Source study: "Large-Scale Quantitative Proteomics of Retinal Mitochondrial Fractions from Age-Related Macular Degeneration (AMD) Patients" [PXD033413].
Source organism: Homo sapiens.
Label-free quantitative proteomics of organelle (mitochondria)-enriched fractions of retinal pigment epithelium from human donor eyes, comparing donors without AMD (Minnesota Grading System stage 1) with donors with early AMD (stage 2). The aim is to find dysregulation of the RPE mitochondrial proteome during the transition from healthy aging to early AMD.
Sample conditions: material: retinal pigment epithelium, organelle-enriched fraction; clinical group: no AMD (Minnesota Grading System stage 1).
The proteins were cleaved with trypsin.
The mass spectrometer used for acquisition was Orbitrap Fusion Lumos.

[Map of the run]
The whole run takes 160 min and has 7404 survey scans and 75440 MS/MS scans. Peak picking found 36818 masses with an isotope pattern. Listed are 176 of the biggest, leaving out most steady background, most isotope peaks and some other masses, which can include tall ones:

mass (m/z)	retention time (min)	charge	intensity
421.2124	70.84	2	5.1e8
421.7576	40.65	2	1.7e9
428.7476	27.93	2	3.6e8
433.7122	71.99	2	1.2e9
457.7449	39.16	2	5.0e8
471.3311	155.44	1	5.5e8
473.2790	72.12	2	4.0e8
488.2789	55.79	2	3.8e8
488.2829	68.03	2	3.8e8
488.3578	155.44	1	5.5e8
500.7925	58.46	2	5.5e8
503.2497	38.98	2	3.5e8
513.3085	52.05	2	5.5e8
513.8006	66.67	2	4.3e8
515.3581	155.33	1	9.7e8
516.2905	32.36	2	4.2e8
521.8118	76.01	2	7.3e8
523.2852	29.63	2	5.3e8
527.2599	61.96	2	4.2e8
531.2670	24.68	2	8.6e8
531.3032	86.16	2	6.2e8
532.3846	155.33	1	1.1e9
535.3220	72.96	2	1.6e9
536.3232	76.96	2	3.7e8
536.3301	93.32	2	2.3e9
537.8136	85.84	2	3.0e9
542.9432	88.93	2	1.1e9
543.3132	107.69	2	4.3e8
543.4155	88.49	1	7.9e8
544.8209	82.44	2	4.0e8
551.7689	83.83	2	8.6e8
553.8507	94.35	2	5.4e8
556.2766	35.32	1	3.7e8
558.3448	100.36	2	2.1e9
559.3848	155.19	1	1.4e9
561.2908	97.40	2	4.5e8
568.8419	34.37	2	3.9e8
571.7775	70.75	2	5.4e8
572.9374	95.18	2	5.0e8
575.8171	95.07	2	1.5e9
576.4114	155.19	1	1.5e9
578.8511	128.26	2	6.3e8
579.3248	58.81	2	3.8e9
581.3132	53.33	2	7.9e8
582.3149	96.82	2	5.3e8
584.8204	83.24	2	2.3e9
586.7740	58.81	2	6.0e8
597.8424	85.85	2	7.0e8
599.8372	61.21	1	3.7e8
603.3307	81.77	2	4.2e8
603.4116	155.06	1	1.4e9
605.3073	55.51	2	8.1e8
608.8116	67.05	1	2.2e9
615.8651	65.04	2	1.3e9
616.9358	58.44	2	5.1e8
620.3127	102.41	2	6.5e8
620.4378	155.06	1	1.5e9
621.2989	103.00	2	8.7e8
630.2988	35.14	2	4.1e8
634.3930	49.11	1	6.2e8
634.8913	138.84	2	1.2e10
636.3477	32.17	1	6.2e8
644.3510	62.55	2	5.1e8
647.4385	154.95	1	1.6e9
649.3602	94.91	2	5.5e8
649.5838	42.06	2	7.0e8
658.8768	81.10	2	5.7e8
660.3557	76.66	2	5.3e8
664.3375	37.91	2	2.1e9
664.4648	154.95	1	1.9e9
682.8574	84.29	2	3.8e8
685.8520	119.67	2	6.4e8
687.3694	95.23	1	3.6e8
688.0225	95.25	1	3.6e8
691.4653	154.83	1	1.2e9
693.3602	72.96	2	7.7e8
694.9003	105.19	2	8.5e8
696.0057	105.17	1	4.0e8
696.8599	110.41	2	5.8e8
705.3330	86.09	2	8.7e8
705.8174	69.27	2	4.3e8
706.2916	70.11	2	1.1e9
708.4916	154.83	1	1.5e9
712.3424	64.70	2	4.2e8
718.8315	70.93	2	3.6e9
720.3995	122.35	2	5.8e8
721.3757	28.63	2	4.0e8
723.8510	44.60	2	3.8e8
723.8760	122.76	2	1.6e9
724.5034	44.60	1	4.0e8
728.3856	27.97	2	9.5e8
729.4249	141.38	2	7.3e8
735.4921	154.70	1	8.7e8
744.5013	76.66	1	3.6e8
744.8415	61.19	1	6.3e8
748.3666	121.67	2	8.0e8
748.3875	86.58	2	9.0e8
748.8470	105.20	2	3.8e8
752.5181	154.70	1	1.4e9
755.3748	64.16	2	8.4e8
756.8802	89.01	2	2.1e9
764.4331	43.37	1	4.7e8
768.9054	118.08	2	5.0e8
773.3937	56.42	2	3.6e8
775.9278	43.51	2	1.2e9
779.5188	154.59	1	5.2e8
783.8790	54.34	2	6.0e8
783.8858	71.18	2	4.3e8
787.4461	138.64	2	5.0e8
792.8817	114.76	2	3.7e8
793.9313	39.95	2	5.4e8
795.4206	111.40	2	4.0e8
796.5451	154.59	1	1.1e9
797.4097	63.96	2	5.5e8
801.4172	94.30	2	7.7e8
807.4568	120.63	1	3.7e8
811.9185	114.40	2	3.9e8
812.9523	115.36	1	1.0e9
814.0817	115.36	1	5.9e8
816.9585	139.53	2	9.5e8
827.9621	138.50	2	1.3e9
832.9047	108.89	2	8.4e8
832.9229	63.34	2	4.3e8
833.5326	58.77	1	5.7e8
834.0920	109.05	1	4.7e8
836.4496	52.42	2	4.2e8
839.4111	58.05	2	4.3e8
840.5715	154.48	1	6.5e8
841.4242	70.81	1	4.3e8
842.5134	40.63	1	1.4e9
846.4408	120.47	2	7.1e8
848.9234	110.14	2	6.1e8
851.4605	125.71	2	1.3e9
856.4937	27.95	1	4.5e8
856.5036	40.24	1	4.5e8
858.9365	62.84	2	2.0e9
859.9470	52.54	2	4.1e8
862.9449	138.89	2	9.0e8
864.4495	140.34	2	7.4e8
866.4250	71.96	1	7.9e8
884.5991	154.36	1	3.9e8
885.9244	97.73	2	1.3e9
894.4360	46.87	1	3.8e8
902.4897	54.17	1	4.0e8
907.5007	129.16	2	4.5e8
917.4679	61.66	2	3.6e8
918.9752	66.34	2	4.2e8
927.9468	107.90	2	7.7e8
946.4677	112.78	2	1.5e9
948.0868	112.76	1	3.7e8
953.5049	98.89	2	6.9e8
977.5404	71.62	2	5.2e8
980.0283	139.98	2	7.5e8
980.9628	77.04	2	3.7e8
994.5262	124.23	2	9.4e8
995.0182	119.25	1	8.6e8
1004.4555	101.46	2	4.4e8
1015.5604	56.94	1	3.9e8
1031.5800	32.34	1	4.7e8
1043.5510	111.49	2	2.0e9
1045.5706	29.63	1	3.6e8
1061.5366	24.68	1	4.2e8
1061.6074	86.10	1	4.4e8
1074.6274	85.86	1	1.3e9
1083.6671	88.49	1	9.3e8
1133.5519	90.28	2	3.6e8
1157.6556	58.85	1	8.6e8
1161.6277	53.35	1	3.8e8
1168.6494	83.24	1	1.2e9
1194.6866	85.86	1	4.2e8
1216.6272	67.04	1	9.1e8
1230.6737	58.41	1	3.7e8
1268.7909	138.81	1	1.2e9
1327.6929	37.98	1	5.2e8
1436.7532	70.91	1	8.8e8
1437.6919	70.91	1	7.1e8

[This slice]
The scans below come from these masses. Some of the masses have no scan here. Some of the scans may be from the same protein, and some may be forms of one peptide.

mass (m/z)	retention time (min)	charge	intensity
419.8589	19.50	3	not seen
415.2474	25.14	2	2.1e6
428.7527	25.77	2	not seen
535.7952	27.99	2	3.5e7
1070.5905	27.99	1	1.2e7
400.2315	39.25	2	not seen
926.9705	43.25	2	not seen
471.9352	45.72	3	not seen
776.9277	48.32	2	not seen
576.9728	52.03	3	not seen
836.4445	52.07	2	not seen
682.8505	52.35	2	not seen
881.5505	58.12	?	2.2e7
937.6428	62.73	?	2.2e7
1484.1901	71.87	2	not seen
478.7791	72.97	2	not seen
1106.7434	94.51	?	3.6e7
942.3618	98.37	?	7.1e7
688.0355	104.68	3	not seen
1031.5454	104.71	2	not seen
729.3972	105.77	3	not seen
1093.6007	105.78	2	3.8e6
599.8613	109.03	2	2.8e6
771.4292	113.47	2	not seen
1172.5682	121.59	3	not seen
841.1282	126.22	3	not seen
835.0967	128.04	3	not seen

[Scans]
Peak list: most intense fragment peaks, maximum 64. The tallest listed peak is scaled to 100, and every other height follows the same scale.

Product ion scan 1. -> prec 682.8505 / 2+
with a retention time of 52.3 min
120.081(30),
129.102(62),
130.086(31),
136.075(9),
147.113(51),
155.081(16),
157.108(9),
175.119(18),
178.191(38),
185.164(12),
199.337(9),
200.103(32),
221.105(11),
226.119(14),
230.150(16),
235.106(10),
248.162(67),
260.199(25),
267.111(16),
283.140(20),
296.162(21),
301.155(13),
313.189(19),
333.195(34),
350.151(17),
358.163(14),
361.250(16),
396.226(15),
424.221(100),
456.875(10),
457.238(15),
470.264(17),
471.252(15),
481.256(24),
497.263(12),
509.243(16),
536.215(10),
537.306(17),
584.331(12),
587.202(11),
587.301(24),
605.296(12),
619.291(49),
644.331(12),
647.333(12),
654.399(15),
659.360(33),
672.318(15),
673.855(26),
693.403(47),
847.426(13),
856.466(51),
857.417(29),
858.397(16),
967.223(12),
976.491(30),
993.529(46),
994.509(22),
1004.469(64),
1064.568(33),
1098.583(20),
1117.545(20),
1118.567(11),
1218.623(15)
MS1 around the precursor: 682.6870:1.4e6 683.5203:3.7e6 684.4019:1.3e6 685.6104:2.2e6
Top candidate: ATQAHYGGAFLTK
ID confidence: 99%
Annotated peaks: 147.113 [y1], 248.162 [y2], 361.250 [y3], 693.403 [y7], 856.466 [y8], 993.529 [y9], 497.263 [y9++], 1064.568 [y10], 647.333 [y12++], 301.155 [b3], 509.243 [b5], 672.318 [b6], 1004.469 [b10], 1117.545 [b11], 1218.623 [b12], 129.102 [y1-H2O], 130.086 [y1-NH3], 230.150 [y2-H2O], 976.491 [y9-NH3], 155.081 [b2-H2O], 283.140 [b3-H2O], 481.256 [a5], 673.855 [precursor-H2O++], 200.103 [int. QA], 120.081 [immonium F], 136.075 [immonium Y]

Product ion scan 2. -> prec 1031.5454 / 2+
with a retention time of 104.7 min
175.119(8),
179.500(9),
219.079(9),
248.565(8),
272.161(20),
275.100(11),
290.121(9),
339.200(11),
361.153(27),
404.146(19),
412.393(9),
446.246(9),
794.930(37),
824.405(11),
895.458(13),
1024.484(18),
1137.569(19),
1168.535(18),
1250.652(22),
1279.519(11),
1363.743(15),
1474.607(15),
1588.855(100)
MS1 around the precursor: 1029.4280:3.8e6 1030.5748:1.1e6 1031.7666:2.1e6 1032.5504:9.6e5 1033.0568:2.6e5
Top candidate: IASMAPGALLLEAQKEYEK
ID confidence: 90%
Annotated peaks: 824.405 [y6], 895.458 [y7], 1024.484 [y8], 1137.569 [y9], 1250.652 [y10], 1363.743 [y11], 1588.855 [y14], 794.930 [y14++], 272.161 [b3], 219.079 [int. SM], 339.200 [int. PGAL], 361.153 [int. ASMA]

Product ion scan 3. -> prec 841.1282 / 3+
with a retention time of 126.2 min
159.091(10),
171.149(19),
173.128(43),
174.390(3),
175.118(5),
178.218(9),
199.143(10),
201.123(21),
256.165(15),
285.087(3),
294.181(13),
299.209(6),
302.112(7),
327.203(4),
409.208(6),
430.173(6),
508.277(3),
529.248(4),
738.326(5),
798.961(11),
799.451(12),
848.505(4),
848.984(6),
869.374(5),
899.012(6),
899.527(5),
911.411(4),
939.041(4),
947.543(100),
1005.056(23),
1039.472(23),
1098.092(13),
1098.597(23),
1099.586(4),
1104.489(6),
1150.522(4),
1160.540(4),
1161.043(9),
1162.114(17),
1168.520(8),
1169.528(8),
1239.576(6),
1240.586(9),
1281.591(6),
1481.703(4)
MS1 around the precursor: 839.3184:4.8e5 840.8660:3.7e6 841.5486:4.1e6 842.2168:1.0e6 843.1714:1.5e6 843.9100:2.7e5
Top candidate: VVGAWDPTVSVEEVRPQITALVR
ID confidence: 90%
Annotated peaks: 175.118 [y1], 798.961 [y14++], 848.505 [y15++], 899.012 [y16++], 947.543 [y17++], 1005.056 [y18++], 1098.092 [y19++], 1162.114 [y21++], 199.143 [b2], 256.165 [b3], 327.203 [b4], 939.041 [y17-NH3++], 171.149 [a2], 299.209 [a4], 302.112 [int. WD], 430.173 [int. GAWD], 159.091 [immonium W], 1098.597 [y19++ 13C]
Probable co-eluting peptide: TVLSANADHMAQIEGLMDDVDFK, 3+, precursor 840.73. Ions: 201.123 [b2], 294.181 [y2], 409.208 [y3], 508.277 [y4], 738.326 [y6], 869.374 [y7], 1039.472 [y9], 1168.520 [y10], 1239.576 [b12], 1481.703 [b14]

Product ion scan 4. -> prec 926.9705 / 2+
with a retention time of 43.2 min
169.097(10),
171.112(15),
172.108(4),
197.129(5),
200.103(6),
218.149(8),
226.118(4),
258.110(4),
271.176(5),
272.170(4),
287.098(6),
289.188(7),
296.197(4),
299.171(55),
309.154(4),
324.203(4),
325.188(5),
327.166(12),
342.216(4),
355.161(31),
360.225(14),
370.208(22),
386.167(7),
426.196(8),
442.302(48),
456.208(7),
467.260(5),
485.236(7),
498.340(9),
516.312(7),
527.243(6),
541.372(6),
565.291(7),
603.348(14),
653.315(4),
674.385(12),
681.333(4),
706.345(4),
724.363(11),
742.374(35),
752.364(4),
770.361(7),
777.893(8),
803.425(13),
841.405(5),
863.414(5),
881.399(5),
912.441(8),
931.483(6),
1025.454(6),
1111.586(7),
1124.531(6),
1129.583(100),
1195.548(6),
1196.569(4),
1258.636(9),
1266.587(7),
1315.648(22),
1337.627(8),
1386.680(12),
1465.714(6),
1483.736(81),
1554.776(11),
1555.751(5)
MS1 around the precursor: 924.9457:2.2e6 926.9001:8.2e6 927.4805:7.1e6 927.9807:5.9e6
Top candidate: GLQAPAGEPTQEASGVAAAK
ID confidence: 99%
Annotated peaks: 218.149 [y2], 289.188 [y3], 360.225 [y4], 516.312 [y6], 603.348 [y7], 674.385 [y8], 803.425 [y9], 931.483 [y10], 1129.583 [y12], 565.291 [y12++], 1258.636 [y13], 1315.648 [y14], 1386.680 [y15], 1483.736 [y16], 742.374 [y16++], 1554.776 [y17], 777.893 [y17++], 171.112 [b2], 299.171 [b3], 370.208 [b4], 467.260 [b5], 724.363 [b8], 1337.627 [b14], 1111.586 [y12-H2O], 1465.714 [y16-H2O], 706.345 [b8-H2O], 271.176 [a3], 169.097 [int. AP], 172.108 [int. QA-CO], 200.103 [int. QA], 226.118 [int. PAG], 258.110 [int. QE], 309.154 [int. PTQ-H2O], 327.166 [int. PTQ], 355.161 [int. PAGE], 456.208 [int. EPTQ], 527.243 [int. PTQEA]

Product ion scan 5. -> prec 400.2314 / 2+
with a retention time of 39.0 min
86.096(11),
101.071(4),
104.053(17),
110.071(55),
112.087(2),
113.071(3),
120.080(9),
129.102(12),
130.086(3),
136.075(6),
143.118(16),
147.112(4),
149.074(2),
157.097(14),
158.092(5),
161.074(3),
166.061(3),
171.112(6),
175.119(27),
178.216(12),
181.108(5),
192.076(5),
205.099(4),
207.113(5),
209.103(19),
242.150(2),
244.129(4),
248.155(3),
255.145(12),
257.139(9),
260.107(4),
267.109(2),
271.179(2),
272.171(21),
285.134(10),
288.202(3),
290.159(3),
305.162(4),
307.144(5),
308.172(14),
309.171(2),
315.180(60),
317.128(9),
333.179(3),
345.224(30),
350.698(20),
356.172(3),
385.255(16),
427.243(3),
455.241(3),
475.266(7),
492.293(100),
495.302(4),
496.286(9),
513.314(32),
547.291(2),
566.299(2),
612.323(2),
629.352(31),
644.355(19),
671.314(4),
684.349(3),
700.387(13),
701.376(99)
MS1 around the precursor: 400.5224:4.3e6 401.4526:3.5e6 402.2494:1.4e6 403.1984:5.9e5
Top candidate: VAHFGIR
ID confidence: 99%
Annotated peaks: 175.119 [y1], 288.202 [y2], 345.224 [y3], 492.293 [y4], 629.352 [y5], 315.180 [y5++], 700.387 [y6], 350.698 [y6++], 171.112 [b2], 308.172 [b3], 455.241 [b4], 158.092 [y1-NH3], 271.179 [y2-NH3], 475.266 [y4-NH3], 612.323 [y5-NH3], 290.159 [b3-H2O], 143.118 [a2], 427.243 [a4], 181.108 [int. AH-CO], 205.099 [int. FG], 209.103 [int. AH], 257.139 [int. HF-CO], 285.134 [int. HF], 356.172 [int. AHF], 86.096 [immonium L/I], 110.071 [immonium H], 112.087 [immonium R-NH3], 120.080 [immonium F]

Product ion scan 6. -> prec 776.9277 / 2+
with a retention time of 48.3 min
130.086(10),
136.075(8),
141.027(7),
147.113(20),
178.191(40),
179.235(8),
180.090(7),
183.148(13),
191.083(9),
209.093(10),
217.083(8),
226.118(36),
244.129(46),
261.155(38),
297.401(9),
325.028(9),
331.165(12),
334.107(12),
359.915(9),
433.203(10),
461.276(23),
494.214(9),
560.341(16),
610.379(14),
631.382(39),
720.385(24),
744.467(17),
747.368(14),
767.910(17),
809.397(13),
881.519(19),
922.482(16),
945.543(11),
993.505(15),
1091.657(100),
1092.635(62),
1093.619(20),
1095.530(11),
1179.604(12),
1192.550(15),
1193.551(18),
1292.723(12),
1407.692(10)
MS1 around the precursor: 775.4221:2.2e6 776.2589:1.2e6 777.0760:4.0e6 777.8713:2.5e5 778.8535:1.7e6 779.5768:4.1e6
Top candidate: MSDKPLHLAVSLNK
ID confidence: 99%
Annotated peaks: 147.113 [y1], 261.155 [y2], 461.276 [y4], 560.341 [y5], 631.382 [y6], 744.467 [y7], 881.519 [y8], 1091.657 [y10], 610.379 [y11++], 334.107 [b3], 809.397 [b7], 922.482 [b8], 130.086 [y1-NH3], 244.129 [y2-NH3], 191.083 [a2]

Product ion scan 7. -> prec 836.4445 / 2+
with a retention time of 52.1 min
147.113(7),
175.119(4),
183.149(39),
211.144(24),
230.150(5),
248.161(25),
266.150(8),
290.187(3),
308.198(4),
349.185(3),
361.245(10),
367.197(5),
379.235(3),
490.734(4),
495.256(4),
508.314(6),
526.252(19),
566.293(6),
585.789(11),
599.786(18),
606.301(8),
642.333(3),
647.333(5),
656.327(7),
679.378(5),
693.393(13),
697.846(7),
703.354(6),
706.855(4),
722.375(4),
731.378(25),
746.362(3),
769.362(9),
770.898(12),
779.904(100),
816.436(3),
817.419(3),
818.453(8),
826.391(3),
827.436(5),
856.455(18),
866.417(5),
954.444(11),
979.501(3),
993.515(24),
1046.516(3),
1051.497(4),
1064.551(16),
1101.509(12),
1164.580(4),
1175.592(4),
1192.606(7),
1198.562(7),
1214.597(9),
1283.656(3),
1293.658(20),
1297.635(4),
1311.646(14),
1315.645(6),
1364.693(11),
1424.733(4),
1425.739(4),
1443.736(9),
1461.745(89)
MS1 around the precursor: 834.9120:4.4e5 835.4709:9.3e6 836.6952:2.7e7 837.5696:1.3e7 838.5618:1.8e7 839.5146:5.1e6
Compared with scan 1, this peptide measures about 307.19 Da heavier. The peaks in common include scan 1's y1, y2, y3, y7, y8, y9, y10 and y12++. Moved by the same mass: that scan's b5 to 816.436 (b8 here), b6 to 979.501 (b9 here), b10 to 1311.646 (b13 here), b11 to 1424.733 (b14 here).
Top candidate: LPPATQAHYGGAFLTK
ID confidence: 99%
Annotated peaks: 147.113 [y1], 248.161 [y2], 361.245 [y3], 508.314 [y4], 693.393 [y7], 856.455 [y8], 993.515 [y9], 1064.551 [y10], 1192.606 [y11], 1293.658 [y12], 647.333 [y12++], 1364.693 [y13], 1461.745 [y14], 731.378 [y14++], 779.904 [y15++], 211.144 [b2], 308.198 [b3], 379.235 [b4], 679.378 [b7], 816.436 [b8], 979.501 [b9], 1164.580 [b12], 1311.646 [b13], 656.327 [b13++], 1424.733 [b14], 230.150 [y2-H2O], 1175.592 [y11-NH3], 1443.736 [y14-H2O], 722.375 [y14-H2O++], 770.898 [y15-H2O++], 290.187 [b3-H2O], 183.149 [a2], 1283.656 [a13], 827.436 [precursor-H2O++], 266.150 [int. PPA], 367.197 [int. PPAT], 495.256 [int. PPATQ], 566.293 [int. PPATQA], 606.301 [int. PATQAH], 1425.739 [b14 13C]

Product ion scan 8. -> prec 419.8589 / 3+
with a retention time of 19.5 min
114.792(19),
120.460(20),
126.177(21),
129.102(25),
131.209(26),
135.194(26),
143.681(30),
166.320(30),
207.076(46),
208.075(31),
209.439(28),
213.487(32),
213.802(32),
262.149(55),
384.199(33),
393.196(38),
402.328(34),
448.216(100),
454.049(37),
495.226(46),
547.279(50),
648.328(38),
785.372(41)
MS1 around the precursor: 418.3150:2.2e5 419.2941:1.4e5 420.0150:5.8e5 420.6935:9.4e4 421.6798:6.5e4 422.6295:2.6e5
Top candidate: NGPGM(ox)HTVGESR
ID confidence: 99%
Annotated peaks: 262.149 [y2], 448.216 [y4], 547.279 [y5], 648.328 [y6], 393.196 [y7++], 495.226 [y9++]

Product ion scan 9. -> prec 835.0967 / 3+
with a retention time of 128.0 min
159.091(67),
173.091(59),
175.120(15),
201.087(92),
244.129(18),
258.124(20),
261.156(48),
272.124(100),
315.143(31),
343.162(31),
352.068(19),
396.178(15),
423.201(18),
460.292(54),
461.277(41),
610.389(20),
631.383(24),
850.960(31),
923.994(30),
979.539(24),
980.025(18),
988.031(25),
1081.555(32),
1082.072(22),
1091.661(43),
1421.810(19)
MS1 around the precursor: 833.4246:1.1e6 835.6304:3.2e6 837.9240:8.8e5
Against scan 6, the neutral mass is about 950.43 Da heavier. Shared peaks include that scan's y2, y4, y6, y10 and y11++.
Top candidate: AEAAWQFFMSDKPLHLAVSLNK
ID confidence: 99%
Annotated peaks: 261.156 [y2], 461.277 [y4], 631.383 [y6], 1091.661 [y10], 610.389 [y11++], 1421.810 [y13], 923.994 [y16++], 988.031 [y17++], 201.087 [b2], 272.124 [b3], 343.162 [b4], 173.091 [a2], 244.129 [a3], 258.124 [int. AW], 315.143 [int. WQ], 423.201 [int. QFF], 159.091 [immonium W]

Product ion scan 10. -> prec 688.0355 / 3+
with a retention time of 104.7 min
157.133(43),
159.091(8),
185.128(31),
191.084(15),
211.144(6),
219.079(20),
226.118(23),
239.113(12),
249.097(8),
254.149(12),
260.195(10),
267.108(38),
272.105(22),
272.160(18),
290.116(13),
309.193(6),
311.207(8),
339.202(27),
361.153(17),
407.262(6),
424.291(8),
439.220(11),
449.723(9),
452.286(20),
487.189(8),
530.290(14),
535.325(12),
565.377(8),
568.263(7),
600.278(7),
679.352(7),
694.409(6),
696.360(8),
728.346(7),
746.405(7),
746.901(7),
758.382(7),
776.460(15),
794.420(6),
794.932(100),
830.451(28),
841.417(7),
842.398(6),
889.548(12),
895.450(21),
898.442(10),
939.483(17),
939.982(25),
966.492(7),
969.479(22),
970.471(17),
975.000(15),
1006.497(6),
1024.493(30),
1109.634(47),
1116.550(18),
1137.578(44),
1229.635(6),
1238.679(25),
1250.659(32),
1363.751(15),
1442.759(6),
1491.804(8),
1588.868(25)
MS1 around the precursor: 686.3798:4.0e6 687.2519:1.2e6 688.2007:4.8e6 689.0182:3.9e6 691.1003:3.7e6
The same neutral mass as scan 2, at another charge and at about the same time. Shared peaks include scan 2's b3, y7, y8, y9, y10, y11, y14 and y14++.
Top candidate: IASMAPGALLLEAQKEYEK
ID confidence: 99%
Annotated peaks: 439.220 [y3], 568.263 [y4], 696.360 [y5], 895.450 [y7], 1024.493 [y8], 1137.578 [y9], 1250.659 [y10], 1363.751 [y11], 1491.804 [y13], 746.405 [y13++], 1588.868 [y14], 794.932 [y14++], 830.451 [y15++], 939.483 [y17++], 975.000 [y18++], 185.128 [b2], 272.160 [b3], 1238.679 [b13], 966.492 [y18-NH3++], 254.149 [b3-H2O], 794.420 [b9-H2O], 157.133 [a2], 191.084 [int. SM-CO], 219.079 [int. SM], 226.118 [int. APG], 272.105 [int. ASM-H2O], 290.116 [int. ASM], 339.202 [int. PGAL], 361.153 [int. ASMA], 452.286 [int. PGALL], 746.901 [y13++ 13C], 939.982 [y17++ 13C]
Probable co-eluting peptide: HEGYLGAIGAFLK, 2+, precursor 688.37. Ions: 260.195 [y2], 267.108 [b2], 407.262 [y3], 535.325 [y5], 600.278 [b5], 841.417 [b8], 889.548 [y9], 898.442 [b9], 969.479 [b10], 1109.634 [y11], 1116.550 [b11], 1229.635 [b12]

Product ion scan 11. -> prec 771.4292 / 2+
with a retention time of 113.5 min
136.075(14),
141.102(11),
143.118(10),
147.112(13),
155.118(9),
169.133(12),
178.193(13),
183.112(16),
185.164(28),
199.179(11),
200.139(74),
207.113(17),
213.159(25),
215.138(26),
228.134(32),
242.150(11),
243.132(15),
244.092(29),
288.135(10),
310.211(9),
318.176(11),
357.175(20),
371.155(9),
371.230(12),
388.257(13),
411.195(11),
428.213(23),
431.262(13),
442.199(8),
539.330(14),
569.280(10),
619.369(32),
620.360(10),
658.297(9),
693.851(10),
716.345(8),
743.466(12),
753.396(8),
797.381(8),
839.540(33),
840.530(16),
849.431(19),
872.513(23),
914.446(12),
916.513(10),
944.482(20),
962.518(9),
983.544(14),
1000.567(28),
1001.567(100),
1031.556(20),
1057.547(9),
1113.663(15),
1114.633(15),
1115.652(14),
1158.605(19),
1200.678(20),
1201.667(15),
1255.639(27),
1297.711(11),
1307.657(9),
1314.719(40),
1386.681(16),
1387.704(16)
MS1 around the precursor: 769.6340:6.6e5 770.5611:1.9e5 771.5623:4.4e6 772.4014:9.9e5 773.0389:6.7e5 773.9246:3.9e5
Top candidate: NINSLQEELLQLK
ID confidence: 99%
Annotated peaks: 147.112 [y1], 388.257 [y3], 743.466 [y6], 872.513 [y7], 1000.567 [y8], 1113.663 [y9], 1200.678 [y10], 1314.719 [y11], 228.134 [b2], 371.230 [y3-NH3], 983.544 [y8-NH3], 1297.711 [y11-NH3], 411.195 [b4-H2O], 200.139 [a2]

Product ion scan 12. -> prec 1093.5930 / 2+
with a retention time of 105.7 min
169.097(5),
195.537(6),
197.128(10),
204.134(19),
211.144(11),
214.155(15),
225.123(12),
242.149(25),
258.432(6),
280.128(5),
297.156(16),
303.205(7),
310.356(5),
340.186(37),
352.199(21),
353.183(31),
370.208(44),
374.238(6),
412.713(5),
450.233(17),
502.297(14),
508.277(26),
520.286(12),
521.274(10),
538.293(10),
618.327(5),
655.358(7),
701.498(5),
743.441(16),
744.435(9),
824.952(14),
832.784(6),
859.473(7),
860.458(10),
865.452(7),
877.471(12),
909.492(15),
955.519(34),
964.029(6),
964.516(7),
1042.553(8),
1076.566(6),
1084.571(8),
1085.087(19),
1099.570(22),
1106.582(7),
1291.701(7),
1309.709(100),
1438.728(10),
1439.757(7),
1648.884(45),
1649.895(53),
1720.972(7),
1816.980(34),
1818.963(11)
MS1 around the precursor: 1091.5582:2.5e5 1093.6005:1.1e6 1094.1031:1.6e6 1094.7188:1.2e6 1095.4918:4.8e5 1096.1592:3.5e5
Top candidate: QLQPAPLEPLGSPDAGLGAAVGK
ID confidence: 99%
Annotated peaks: 204.134 [y2], 303.205 [y3], 374.238 [y4], 502.297 [y6], 743.441 [y9], 955.519 [y11], 1042.553 [y12], 1099.570 [y13], 1309.709 [y15], 655.358 [y15++], 1648.884 [y18], 824.952 [y18++], 860.458 [y19++], 1816.980 [y20], 242.149 [b2], 370.208 [b3], 538.293 [b5], 877.471 [b8], 1291.701 [y15-H2O], 964.029 [y21-H2O++], 964.516 [y21-NH3++], 225.123 [b2-NH3], 352.199 [b3-H2O], 353.183 [b3-NH3], 450.233 [b4-NH3], 520.286 [b5-H2O], 521.274 [b5-NH3], 618.327 [b6-NH3], 859.473 [b8-H2O], 214.155 [a2], 1085.087 [precursor-NH3++], 169.097 [int. PA], 211.144 [int. PL], 297.156 [int. QPA], 340.186 [int. PLE], 508.277 [int. PAPLE], 1649.895 [y18 13C]

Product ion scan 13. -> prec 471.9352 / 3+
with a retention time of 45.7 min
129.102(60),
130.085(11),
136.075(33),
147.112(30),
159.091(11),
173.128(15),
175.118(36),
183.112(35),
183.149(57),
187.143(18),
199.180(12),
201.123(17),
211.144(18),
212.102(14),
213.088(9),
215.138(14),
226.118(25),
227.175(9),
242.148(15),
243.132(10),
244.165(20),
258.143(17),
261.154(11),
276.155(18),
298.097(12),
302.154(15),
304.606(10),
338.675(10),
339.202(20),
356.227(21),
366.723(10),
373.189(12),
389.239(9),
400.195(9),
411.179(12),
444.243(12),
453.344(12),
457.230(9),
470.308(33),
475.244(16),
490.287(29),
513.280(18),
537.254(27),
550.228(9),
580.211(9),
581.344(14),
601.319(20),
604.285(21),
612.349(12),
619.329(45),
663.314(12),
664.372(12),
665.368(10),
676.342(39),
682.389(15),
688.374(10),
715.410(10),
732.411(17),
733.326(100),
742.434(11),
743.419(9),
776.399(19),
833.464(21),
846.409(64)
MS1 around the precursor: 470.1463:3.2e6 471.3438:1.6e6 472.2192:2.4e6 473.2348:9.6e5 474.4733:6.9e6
Top candidate: KINPQTLETLEK
ID confidence: 99%
Annotated peaks: 147.112 [y1], 276.155 [y2], 389.239 [y3], 490.287 [y4], 619.329 [y5], 732.411 [y6], 833.464 [y7], 356.227 [b3], 581.344 [b5], 682.389 [b6], 513.280 [b9++], 129.102 [y1-H2O], 130.085 [y1-NH3], 258.143 [y2-H2O], 601.319 [y5-H2O], 339.202 [b3-NH3], 664.372 [b6-H2O], 665.368 [b6-NH3]

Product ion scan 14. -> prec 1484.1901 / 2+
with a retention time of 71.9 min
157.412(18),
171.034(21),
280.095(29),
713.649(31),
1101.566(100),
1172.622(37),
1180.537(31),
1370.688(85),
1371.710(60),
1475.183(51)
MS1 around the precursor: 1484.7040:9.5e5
Top candidate: MPTFESEETKDTEAPTAPQNSQLTWK picked at isotope +1
ID confidence: 60%
Annotated peaks: 1101.566 [y9], 1172.622 [y10], 1370.688 [y12], 1180.537 [b10], 1475.183 [precursor-NH3++]

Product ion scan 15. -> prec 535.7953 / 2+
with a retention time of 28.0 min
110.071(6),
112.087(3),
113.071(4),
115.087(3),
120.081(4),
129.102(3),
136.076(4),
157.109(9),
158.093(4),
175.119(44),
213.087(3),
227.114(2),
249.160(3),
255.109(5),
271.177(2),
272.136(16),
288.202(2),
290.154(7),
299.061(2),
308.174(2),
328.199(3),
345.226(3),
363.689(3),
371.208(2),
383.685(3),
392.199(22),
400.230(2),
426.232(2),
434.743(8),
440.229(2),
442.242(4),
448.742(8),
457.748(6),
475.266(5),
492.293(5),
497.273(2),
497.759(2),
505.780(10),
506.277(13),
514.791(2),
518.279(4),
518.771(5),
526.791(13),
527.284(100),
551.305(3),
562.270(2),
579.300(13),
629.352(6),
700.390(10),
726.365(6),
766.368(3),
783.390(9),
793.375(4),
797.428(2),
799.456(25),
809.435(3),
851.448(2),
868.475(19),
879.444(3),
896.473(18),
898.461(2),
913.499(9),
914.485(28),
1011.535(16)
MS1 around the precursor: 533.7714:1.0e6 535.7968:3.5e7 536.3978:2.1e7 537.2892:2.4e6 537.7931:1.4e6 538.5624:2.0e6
Relative to scan 5, this peptide measures about 271.13 Da heavier. The peaks in common include scan 5's y1, y2, y3, y4, y5 and y6. Moved by the same mass: that scan's b2 to 442.242 (b4 here), b3 to 579.300 (b5 here), b4 to 726.365 (b6 here).
Top candidate: RDVAHFGIR
ID confidence: 99%
Annotated peaks: 175.119 [y1], 288.202 [y2], 345.226 [y3], 492.293 [y4], 629.352 [y5], 700.390 [y6], 799.456 [y7], 400.230 [y7++], 914.485 [y8], 457.748 [y8++], 272.136 [b2], 371.208 [b3], 442.242 [b4], 579.300 [b5], 290.154 [b5++], 726.365 [b6], 363.689 [b6++], 783.390 [b7], 392.199 [b7++], 896.473 [b8], 448.742 [b8++], 157.109 [y1-H2O], 158.093 [y1-NH3], 271.177 [y2-NH3], 328.199 [y3-NH3], 475.266 [y4-NH3], 255.109 [b2-NH3], 562.270 [b5-NH3], 766.368 [b7-NH3], 383.685 [b7-NH3++], 879.444 [b8-NH3], 440.229 [b8-NH3++], 551.305 [a5], 868.475 [a8], 526.791 [precursor-H2O++], 527.284 [precursor-NH3++], 308.174 [int. VAH], 110.071 [immonium H], 112.087 [immonium R-NH3], 120.081 [immonium F]

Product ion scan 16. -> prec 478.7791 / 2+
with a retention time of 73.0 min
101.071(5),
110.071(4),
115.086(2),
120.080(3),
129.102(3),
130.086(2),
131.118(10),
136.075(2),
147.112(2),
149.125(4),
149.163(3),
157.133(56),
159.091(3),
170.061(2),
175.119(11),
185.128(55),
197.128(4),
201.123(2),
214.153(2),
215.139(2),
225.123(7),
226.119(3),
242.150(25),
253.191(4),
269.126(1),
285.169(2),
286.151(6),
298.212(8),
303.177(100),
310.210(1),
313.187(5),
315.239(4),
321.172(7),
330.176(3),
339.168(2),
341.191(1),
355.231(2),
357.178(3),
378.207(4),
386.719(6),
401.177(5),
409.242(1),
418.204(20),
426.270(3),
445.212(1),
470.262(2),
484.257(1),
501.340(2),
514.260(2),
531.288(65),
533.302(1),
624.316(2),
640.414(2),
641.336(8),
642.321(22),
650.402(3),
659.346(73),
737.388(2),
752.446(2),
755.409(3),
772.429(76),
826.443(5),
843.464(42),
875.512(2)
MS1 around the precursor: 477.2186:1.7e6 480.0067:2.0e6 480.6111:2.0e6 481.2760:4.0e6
Top candidate: LALQLDQR
ID confidence: 99%
Annotated peaks: 175.119 [y1], 303.177 [y2], 418.204 [y3], 531.288 [y4], 659.346 [y5], 330.176 [y5++], 772.429 [y6], 386.719 [y6++], 843.464 [y7], 185.128 [b2], 298.212 [b3], 426.270 [b4], 285.169 [y2-H2O], 286.151 [y2-NH3], 401.177 [y3-NH3], 514.260 [y4-NH3], 641.336 [y5-H2O], 642.321 [y5-NH3], 321.172 [y5-H2O++], 755.409 [y6-NH3], 378.207 [y6-NH3++], 826.443 [y7-NH3], 409.242 [b4-NH3], 157.133 [a2], 470.262 [precursor-NH3++], 214.153 [int. LQ-CO], 242.150 [int. LQ], 313.187 [int. ALQ], 355.231 [int. LQL], 357.178 [int. QLD], 101.071 [immonium Q]

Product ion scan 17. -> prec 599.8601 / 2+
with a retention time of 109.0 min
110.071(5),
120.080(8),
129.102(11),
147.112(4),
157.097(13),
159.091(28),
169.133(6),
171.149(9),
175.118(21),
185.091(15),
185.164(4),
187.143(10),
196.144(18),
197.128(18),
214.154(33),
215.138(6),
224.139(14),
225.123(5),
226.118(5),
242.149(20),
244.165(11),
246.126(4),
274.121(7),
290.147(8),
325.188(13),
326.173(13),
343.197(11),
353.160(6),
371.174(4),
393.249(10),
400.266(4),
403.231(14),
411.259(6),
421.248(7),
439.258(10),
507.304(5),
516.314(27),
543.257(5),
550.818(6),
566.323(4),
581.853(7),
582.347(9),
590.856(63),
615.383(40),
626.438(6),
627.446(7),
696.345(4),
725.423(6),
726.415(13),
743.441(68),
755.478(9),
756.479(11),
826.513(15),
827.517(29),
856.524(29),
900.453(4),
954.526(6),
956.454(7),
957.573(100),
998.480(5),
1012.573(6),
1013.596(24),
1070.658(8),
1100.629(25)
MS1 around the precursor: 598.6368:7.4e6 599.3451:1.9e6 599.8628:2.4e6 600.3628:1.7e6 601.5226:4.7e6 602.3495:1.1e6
Top candidate: QLTIQVLLDR
ID confidence: 99%
Annotated peaks: 175.118 [y1], 290.147 [y2], 403.231 [y3], 516.314 [y4], 615.383 [y5], 743.441 [y6], 856.524 [y7], 957.573 [y8], 1070.658 [y9], 242.149 [b2], 343.197 [b3], 726.415 [y6-NH3], 224.139 [b2-H2O], 225.123 [b2-NH3], 325.188 [b3-H2O], 326.173 [b3-NH3], 439.258 [b4-NH3], 214.154 [a2], 590.856 [precursor-H2O++], 187.143 [int. LT-CO], 197.128 [int. LT-H2O], 215.138 [int. LT]

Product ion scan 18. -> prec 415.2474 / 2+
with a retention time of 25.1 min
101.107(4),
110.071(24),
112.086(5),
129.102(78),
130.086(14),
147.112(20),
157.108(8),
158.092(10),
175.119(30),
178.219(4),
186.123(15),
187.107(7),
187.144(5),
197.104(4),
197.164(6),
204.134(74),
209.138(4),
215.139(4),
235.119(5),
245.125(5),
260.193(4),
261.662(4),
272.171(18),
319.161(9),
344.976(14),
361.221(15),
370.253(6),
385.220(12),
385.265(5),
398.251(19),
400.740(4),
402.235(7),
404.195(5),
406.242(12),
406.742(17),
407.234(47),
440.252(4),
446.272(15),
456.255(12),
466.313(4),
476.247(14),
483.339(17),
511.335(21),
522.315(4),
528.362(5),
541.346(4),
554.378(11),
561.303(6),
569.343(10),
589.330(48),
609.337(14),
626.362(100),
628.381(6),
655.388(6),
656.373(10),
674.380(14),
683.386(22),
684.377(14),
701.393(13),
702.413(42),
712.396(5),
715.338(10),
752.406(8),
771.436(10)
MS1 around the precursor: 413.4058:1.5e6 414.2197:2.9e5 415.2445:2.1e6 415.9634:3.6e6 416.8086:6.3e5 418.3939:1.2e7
Top candidate: RGIALDGK
ID confidence: 50%
Other candidates: RGLALDGK (50%)
Annotated peaks (best match): 147.112 [y1], 204.134 [y2], 319.161 [y3], 398.251 [b4], 511.335 [b5], 626.362 [b6], 683.386 [b7], 129.102 [y1-H2O], 130.086 [y1-NH3], 186.123 [y2-H2O], 187.107 [y2-NH3], 197.104 [b2-NH3], 609.337 [b6-NH3], 370.253 [a4], 483.339 [a5], 655.388 [a7], 406.242 [precursor-H2O++], 101.107 [immonium K], 112.086 [immonium R-NH3]
Probable co-eluting peptide: RLDALSR, 2+, precursor 415.75. Ions: 175.119 [y1], 385.220 [b3], 446.272 [y4], 456.255 [b4], 561.303 [y5], 569.343 [b5], 656.373 [b6], 674.380 [y6]

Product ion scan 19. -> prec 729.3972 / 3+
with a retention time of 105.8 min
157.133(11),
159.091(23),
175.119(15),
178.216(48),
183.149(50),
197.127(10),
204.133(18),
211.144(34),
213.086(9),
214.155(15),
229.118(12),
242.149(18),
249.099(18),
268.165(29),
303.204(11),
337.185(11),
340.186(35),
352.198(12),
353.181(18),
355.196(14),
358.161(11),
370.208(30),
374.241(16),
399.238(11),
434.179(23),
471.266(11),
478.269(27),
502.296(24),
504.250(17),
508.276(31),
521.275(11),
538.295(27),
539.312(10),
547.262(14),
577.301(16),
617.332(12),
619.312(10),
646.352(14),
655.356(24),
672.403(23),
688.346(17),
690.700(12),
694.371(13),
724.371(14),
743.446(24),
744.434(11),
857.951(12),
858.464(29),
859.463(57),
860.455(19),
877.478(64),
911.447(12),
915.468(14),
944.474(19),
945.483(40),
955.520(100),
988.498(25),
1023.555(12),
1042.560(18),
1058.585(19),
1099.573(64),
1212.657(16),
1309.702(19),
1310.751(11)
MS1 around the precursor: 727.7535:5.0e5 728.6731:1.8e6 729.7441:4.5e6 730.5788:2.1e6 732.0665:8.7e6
The same neutral mass as scan 12, at another charge and at about the same time. Shared peaks include scan 12's y6, y9, y11, y12, y13, y15, y15++ and y19++.
Top candidate: QLQPAPLEPLGSPDAGLGAAVGK
ID confidence: 99%
Annotated peaks: 204.133 [y2], 303.204 [y3], 374.241 [y4], 502.296 [y6], 672.403 [y8], 743.446 [y9], 858.464 [y10], 955.520 [y11], 478.269 [y11++], 1042.560 [y12], 1099.573 [y13], 1212.657 [y14], 1309.702 [y15], 655.356 [y15++], 860.455 [y19++], 242.149 [b2], 370.208 [b3], 538.295 [b5], 877.478 [b8], 646.352 [y15-H2O++], 352.198 [b3-H2O], 353.181 [b3-NH3], 521.275 [b5-NH3], 617.332 [b6-H2O], 859.463 [b8-H2O], 214.155 [a2], 183.149 [int. PL-CO], 211.144 [int. PL], 213.086 [int. PD], 268.165 [int. PLG], 340.186 [int. PLE], 355.196 [int. PLGS], 508.276 [int. PAPLE]

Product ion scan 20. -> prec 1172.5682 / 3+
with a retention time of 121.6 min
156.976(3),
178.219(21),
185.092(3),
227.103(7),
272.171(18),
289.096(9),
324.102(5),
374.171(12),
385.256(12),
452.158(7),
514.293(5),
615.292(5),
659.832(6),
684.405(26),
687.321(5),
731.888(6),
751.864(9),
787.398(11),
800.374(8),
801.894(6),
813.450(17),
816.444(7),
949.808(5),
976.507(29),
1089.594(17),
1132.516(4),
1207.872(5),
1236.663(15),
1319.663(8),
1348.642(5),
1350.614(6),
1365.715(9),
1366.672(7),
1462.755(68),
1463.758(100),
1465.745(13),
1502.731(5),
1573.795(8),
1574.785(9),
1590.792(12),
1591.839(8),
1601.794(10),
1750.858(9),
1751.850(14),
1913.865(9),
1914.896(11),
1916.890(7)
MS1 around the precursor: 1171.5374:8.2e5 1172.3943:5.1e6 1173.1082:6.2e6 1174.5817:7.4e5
Top candidate: VASTTATALKEEDGQVYC(cam)Q(deam)PEFLYEGLELPR
ID confidence: 60%
Other candidates: VASTTATALKEEDGQVYC(cam)QPEFLYEGLELPR picked at isotope +1 (25%)
Annotated peaks (best match): 272.171 [y2], 385.256 [y3], 514.293 [y4], 684.405 [y6], 813.450 [y7], 976.507 [y8], 1089.594 [y9], 1236.663 [y10], 1365.715 [y11], 1462.755 [y12], 731.888 [y12++], 1751.850 [y14], 1914.896 [y15], 1350.614 [y22++], 816.444 [b9], 1502.731 [b15], 751.864 [b15++], 1601.794 [b16], 1573.795 [y13-H2O], 1574.785 [y13-NH3], 787.398 [y13-H2O++], 227.103 [int. Q(deam)P], 324.102 [int. YC(cam)], 374.171 [int. PEF], 1463.758 [y12 13C]

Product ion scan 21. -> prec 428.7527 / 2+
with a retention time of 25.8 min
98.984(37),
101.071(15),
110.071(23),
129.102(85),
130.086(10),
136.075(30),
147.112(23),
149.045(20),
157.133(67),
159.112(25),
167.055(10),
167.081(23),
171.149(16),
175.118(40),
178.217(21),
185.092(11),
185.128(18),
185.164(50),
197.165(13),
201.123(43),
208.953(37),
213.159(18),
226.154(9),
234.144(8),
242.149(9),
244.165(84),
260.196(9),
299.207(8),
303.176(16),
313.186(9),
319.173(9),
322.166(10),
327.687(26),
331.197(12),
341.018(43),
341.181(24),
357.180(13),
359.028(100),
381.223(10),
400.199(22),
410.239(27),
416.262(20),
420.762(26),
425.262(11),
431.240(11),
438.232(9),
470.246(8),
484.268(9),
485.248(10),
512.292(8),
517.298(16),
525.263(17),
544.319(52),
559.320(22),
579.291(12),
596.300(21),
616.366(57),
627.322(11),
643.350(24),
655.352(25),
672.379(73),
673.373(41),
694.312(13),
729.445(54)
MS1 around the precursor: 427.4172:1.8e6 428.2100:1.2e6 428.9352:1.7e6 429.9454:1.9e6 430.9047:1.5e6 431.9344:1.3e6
Top candidate: ALQQLQR
ID confidence: 70%
Annotated peaks: 175.118 [y1], 303.176 [y2], 416.262 [y3], 544.319 [y4], 672.379 [y5], 185.128 [b2], 313.186 [b3], 655.352 [y5-NH3], 157.133 [a2], 101.071 [immonium Q]

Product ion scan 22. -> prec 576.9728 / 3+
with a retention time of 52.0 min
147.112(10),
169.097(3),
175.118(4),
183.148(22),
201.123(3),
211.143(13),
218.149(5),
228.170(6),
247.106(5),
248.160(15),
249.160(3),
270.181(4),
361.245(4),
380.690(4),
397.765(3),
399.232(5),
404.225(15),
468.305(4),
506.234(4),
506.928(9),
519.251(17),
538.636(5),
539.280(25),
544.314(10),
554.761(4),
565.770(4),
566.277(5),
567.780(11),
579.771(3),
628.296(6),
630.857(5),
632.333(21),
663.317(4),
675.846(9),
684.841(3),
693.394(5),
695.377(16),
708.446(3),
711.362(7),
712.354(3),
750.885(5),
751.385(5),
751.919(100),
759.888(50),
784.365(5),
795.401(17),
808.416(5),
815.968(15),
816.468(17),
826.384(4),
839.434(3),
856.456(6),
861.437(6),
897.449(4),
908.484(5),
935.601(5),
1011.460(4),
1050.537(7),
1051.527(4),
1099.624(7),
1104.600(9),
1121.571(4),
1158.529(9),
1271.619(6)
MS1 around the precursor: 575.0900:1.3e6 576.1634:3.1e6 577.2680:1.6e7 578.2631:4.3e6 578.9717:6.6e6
Relative to scan 7, the neutral mass is about 57.02 Da heavier. Shared peaks include that scan's b2, y1, y2, y3, y7 and y8. Moved by the same mass, divided by the ion's charge: scan 7's b13++ to 684.841, y9 to 1050.537, y10 to 1121.571, y12++ to 675.846, y14++ to 759.888.
Top candidate: LPPATQAH(cam)YGGAFLTK
ID confidence: 90%
Annotated peaks: 147.112 [y1], 248.160 [y2], 361.245 [y3], 693.394 [y7], 856.456 [y8], 1050.537 [y9], 1121.571 [y10], 675.846 [y12++], 711.362 [y13++], 759.888 [y14++], 506.928 [y14+++], 808.416 [y15++], 539.280 [y15+++], 211.143 [b2], 684.841 [b13++], 839.434 [y8-NH3], 750.885 [y14-H2O++], 183.148 [a2], 663.317 [int. PATQAH(cam)], 751.385 [y14-H2O++ 13C]

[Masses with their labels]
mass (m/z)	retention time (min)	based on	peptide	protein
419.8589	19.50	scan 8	NGPGM(ox)HTVGESR	BCO1
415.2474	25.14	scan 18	RGIALDGK (I or L uncertain)	SAG (or a close relative)
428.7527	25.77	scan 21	ALQQLQR (uncertain)	GPX7, if the peptide is right
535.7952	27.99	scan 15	RDVAHFGIR	RDH5
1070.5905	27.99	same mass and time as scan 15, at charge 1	RDVAHFGIR	RDH5
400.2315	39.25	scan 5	VAHFGIR	RDH5
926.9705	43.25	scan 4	GLQAPAGEPTQEASGVAAAK	ABCD1
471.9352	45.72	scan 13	KINPQTLETLEK	BCO1
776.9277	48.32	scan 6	MSDKPLHLAVSLNK	SAG
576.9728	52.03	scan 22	LPPATQAH(cam)YGGAFLTK	RDH5
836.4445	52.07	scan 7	LPPATQAHYGGAFLTK	RDH5
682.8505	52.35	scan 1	ATQAHYGGAFLTK	RDH5
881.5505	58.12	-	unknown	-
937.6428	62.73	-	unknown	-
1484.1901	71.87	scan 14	MPTFESEETKDTEAPTAPQNSQLTWK picked at isotope +1 (uncertain)	STRN3, if the peptide is right
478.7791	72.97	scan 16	LALQLDQR	RDH5
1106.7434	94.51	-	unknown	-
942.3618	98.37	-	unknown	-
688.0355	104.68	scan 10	IASMAPGALLLEAQKEYEK	VPS16
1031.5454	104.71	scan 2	IASMAPGALLLEAQKEYEK	VPS16
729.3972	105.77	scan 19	QLQPAPLEPLGSPDAGLGAAVGK	SNX4
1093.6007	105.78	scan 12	QLQPAPLEPLGSPDAGLGAAVGK	SNX4
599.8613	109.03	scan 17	QLTIQVLLDR	VPS16
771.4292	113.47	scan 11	NINSLQEELLQLK	GCC2
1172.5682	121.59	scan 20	VASTTATALKEEDGQVYC(cam)Q(deam)PEFLYEGLELPR (uncertain)	BCO1
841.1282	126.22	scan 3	VVGAWDPTVSVEEVRPQITALVR	GPX7
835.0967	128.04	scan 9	AEAAWQFFMSDKPLHLAVSLNK	SAG

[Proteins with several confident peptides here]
- Scans 1, 5, 7, 15, 16 and 22: 5 peptides of Retinol dehydrogenase 5 (RDH5, Q92781). These scans cover residues 44-51, 191-199 and 229-244 of its 318 residues.
- Scans 2, 10 and 17: 2 peptides of Vacuolar protein sorting-associated protein 16 homolog (VPS16, Q9H269). These scans cover residues 340-358 and 447-456 of its 839 residues.
- Scans 6, 9 and 18: 3 peptides of S-arrestin (SAG, P10523). These scans cover residues 194-215 and 295-302 of its 405 residues. 1 of the peptides could also come from a close relative.
- Scans 8, 13 and 20: 3 peptides of Beta,beta-carotene 15,15'-dioxygenase (BCO1, Q9HAY6). These scans cover residues 35-46, 146-157 and 378-408 of its 547 residues.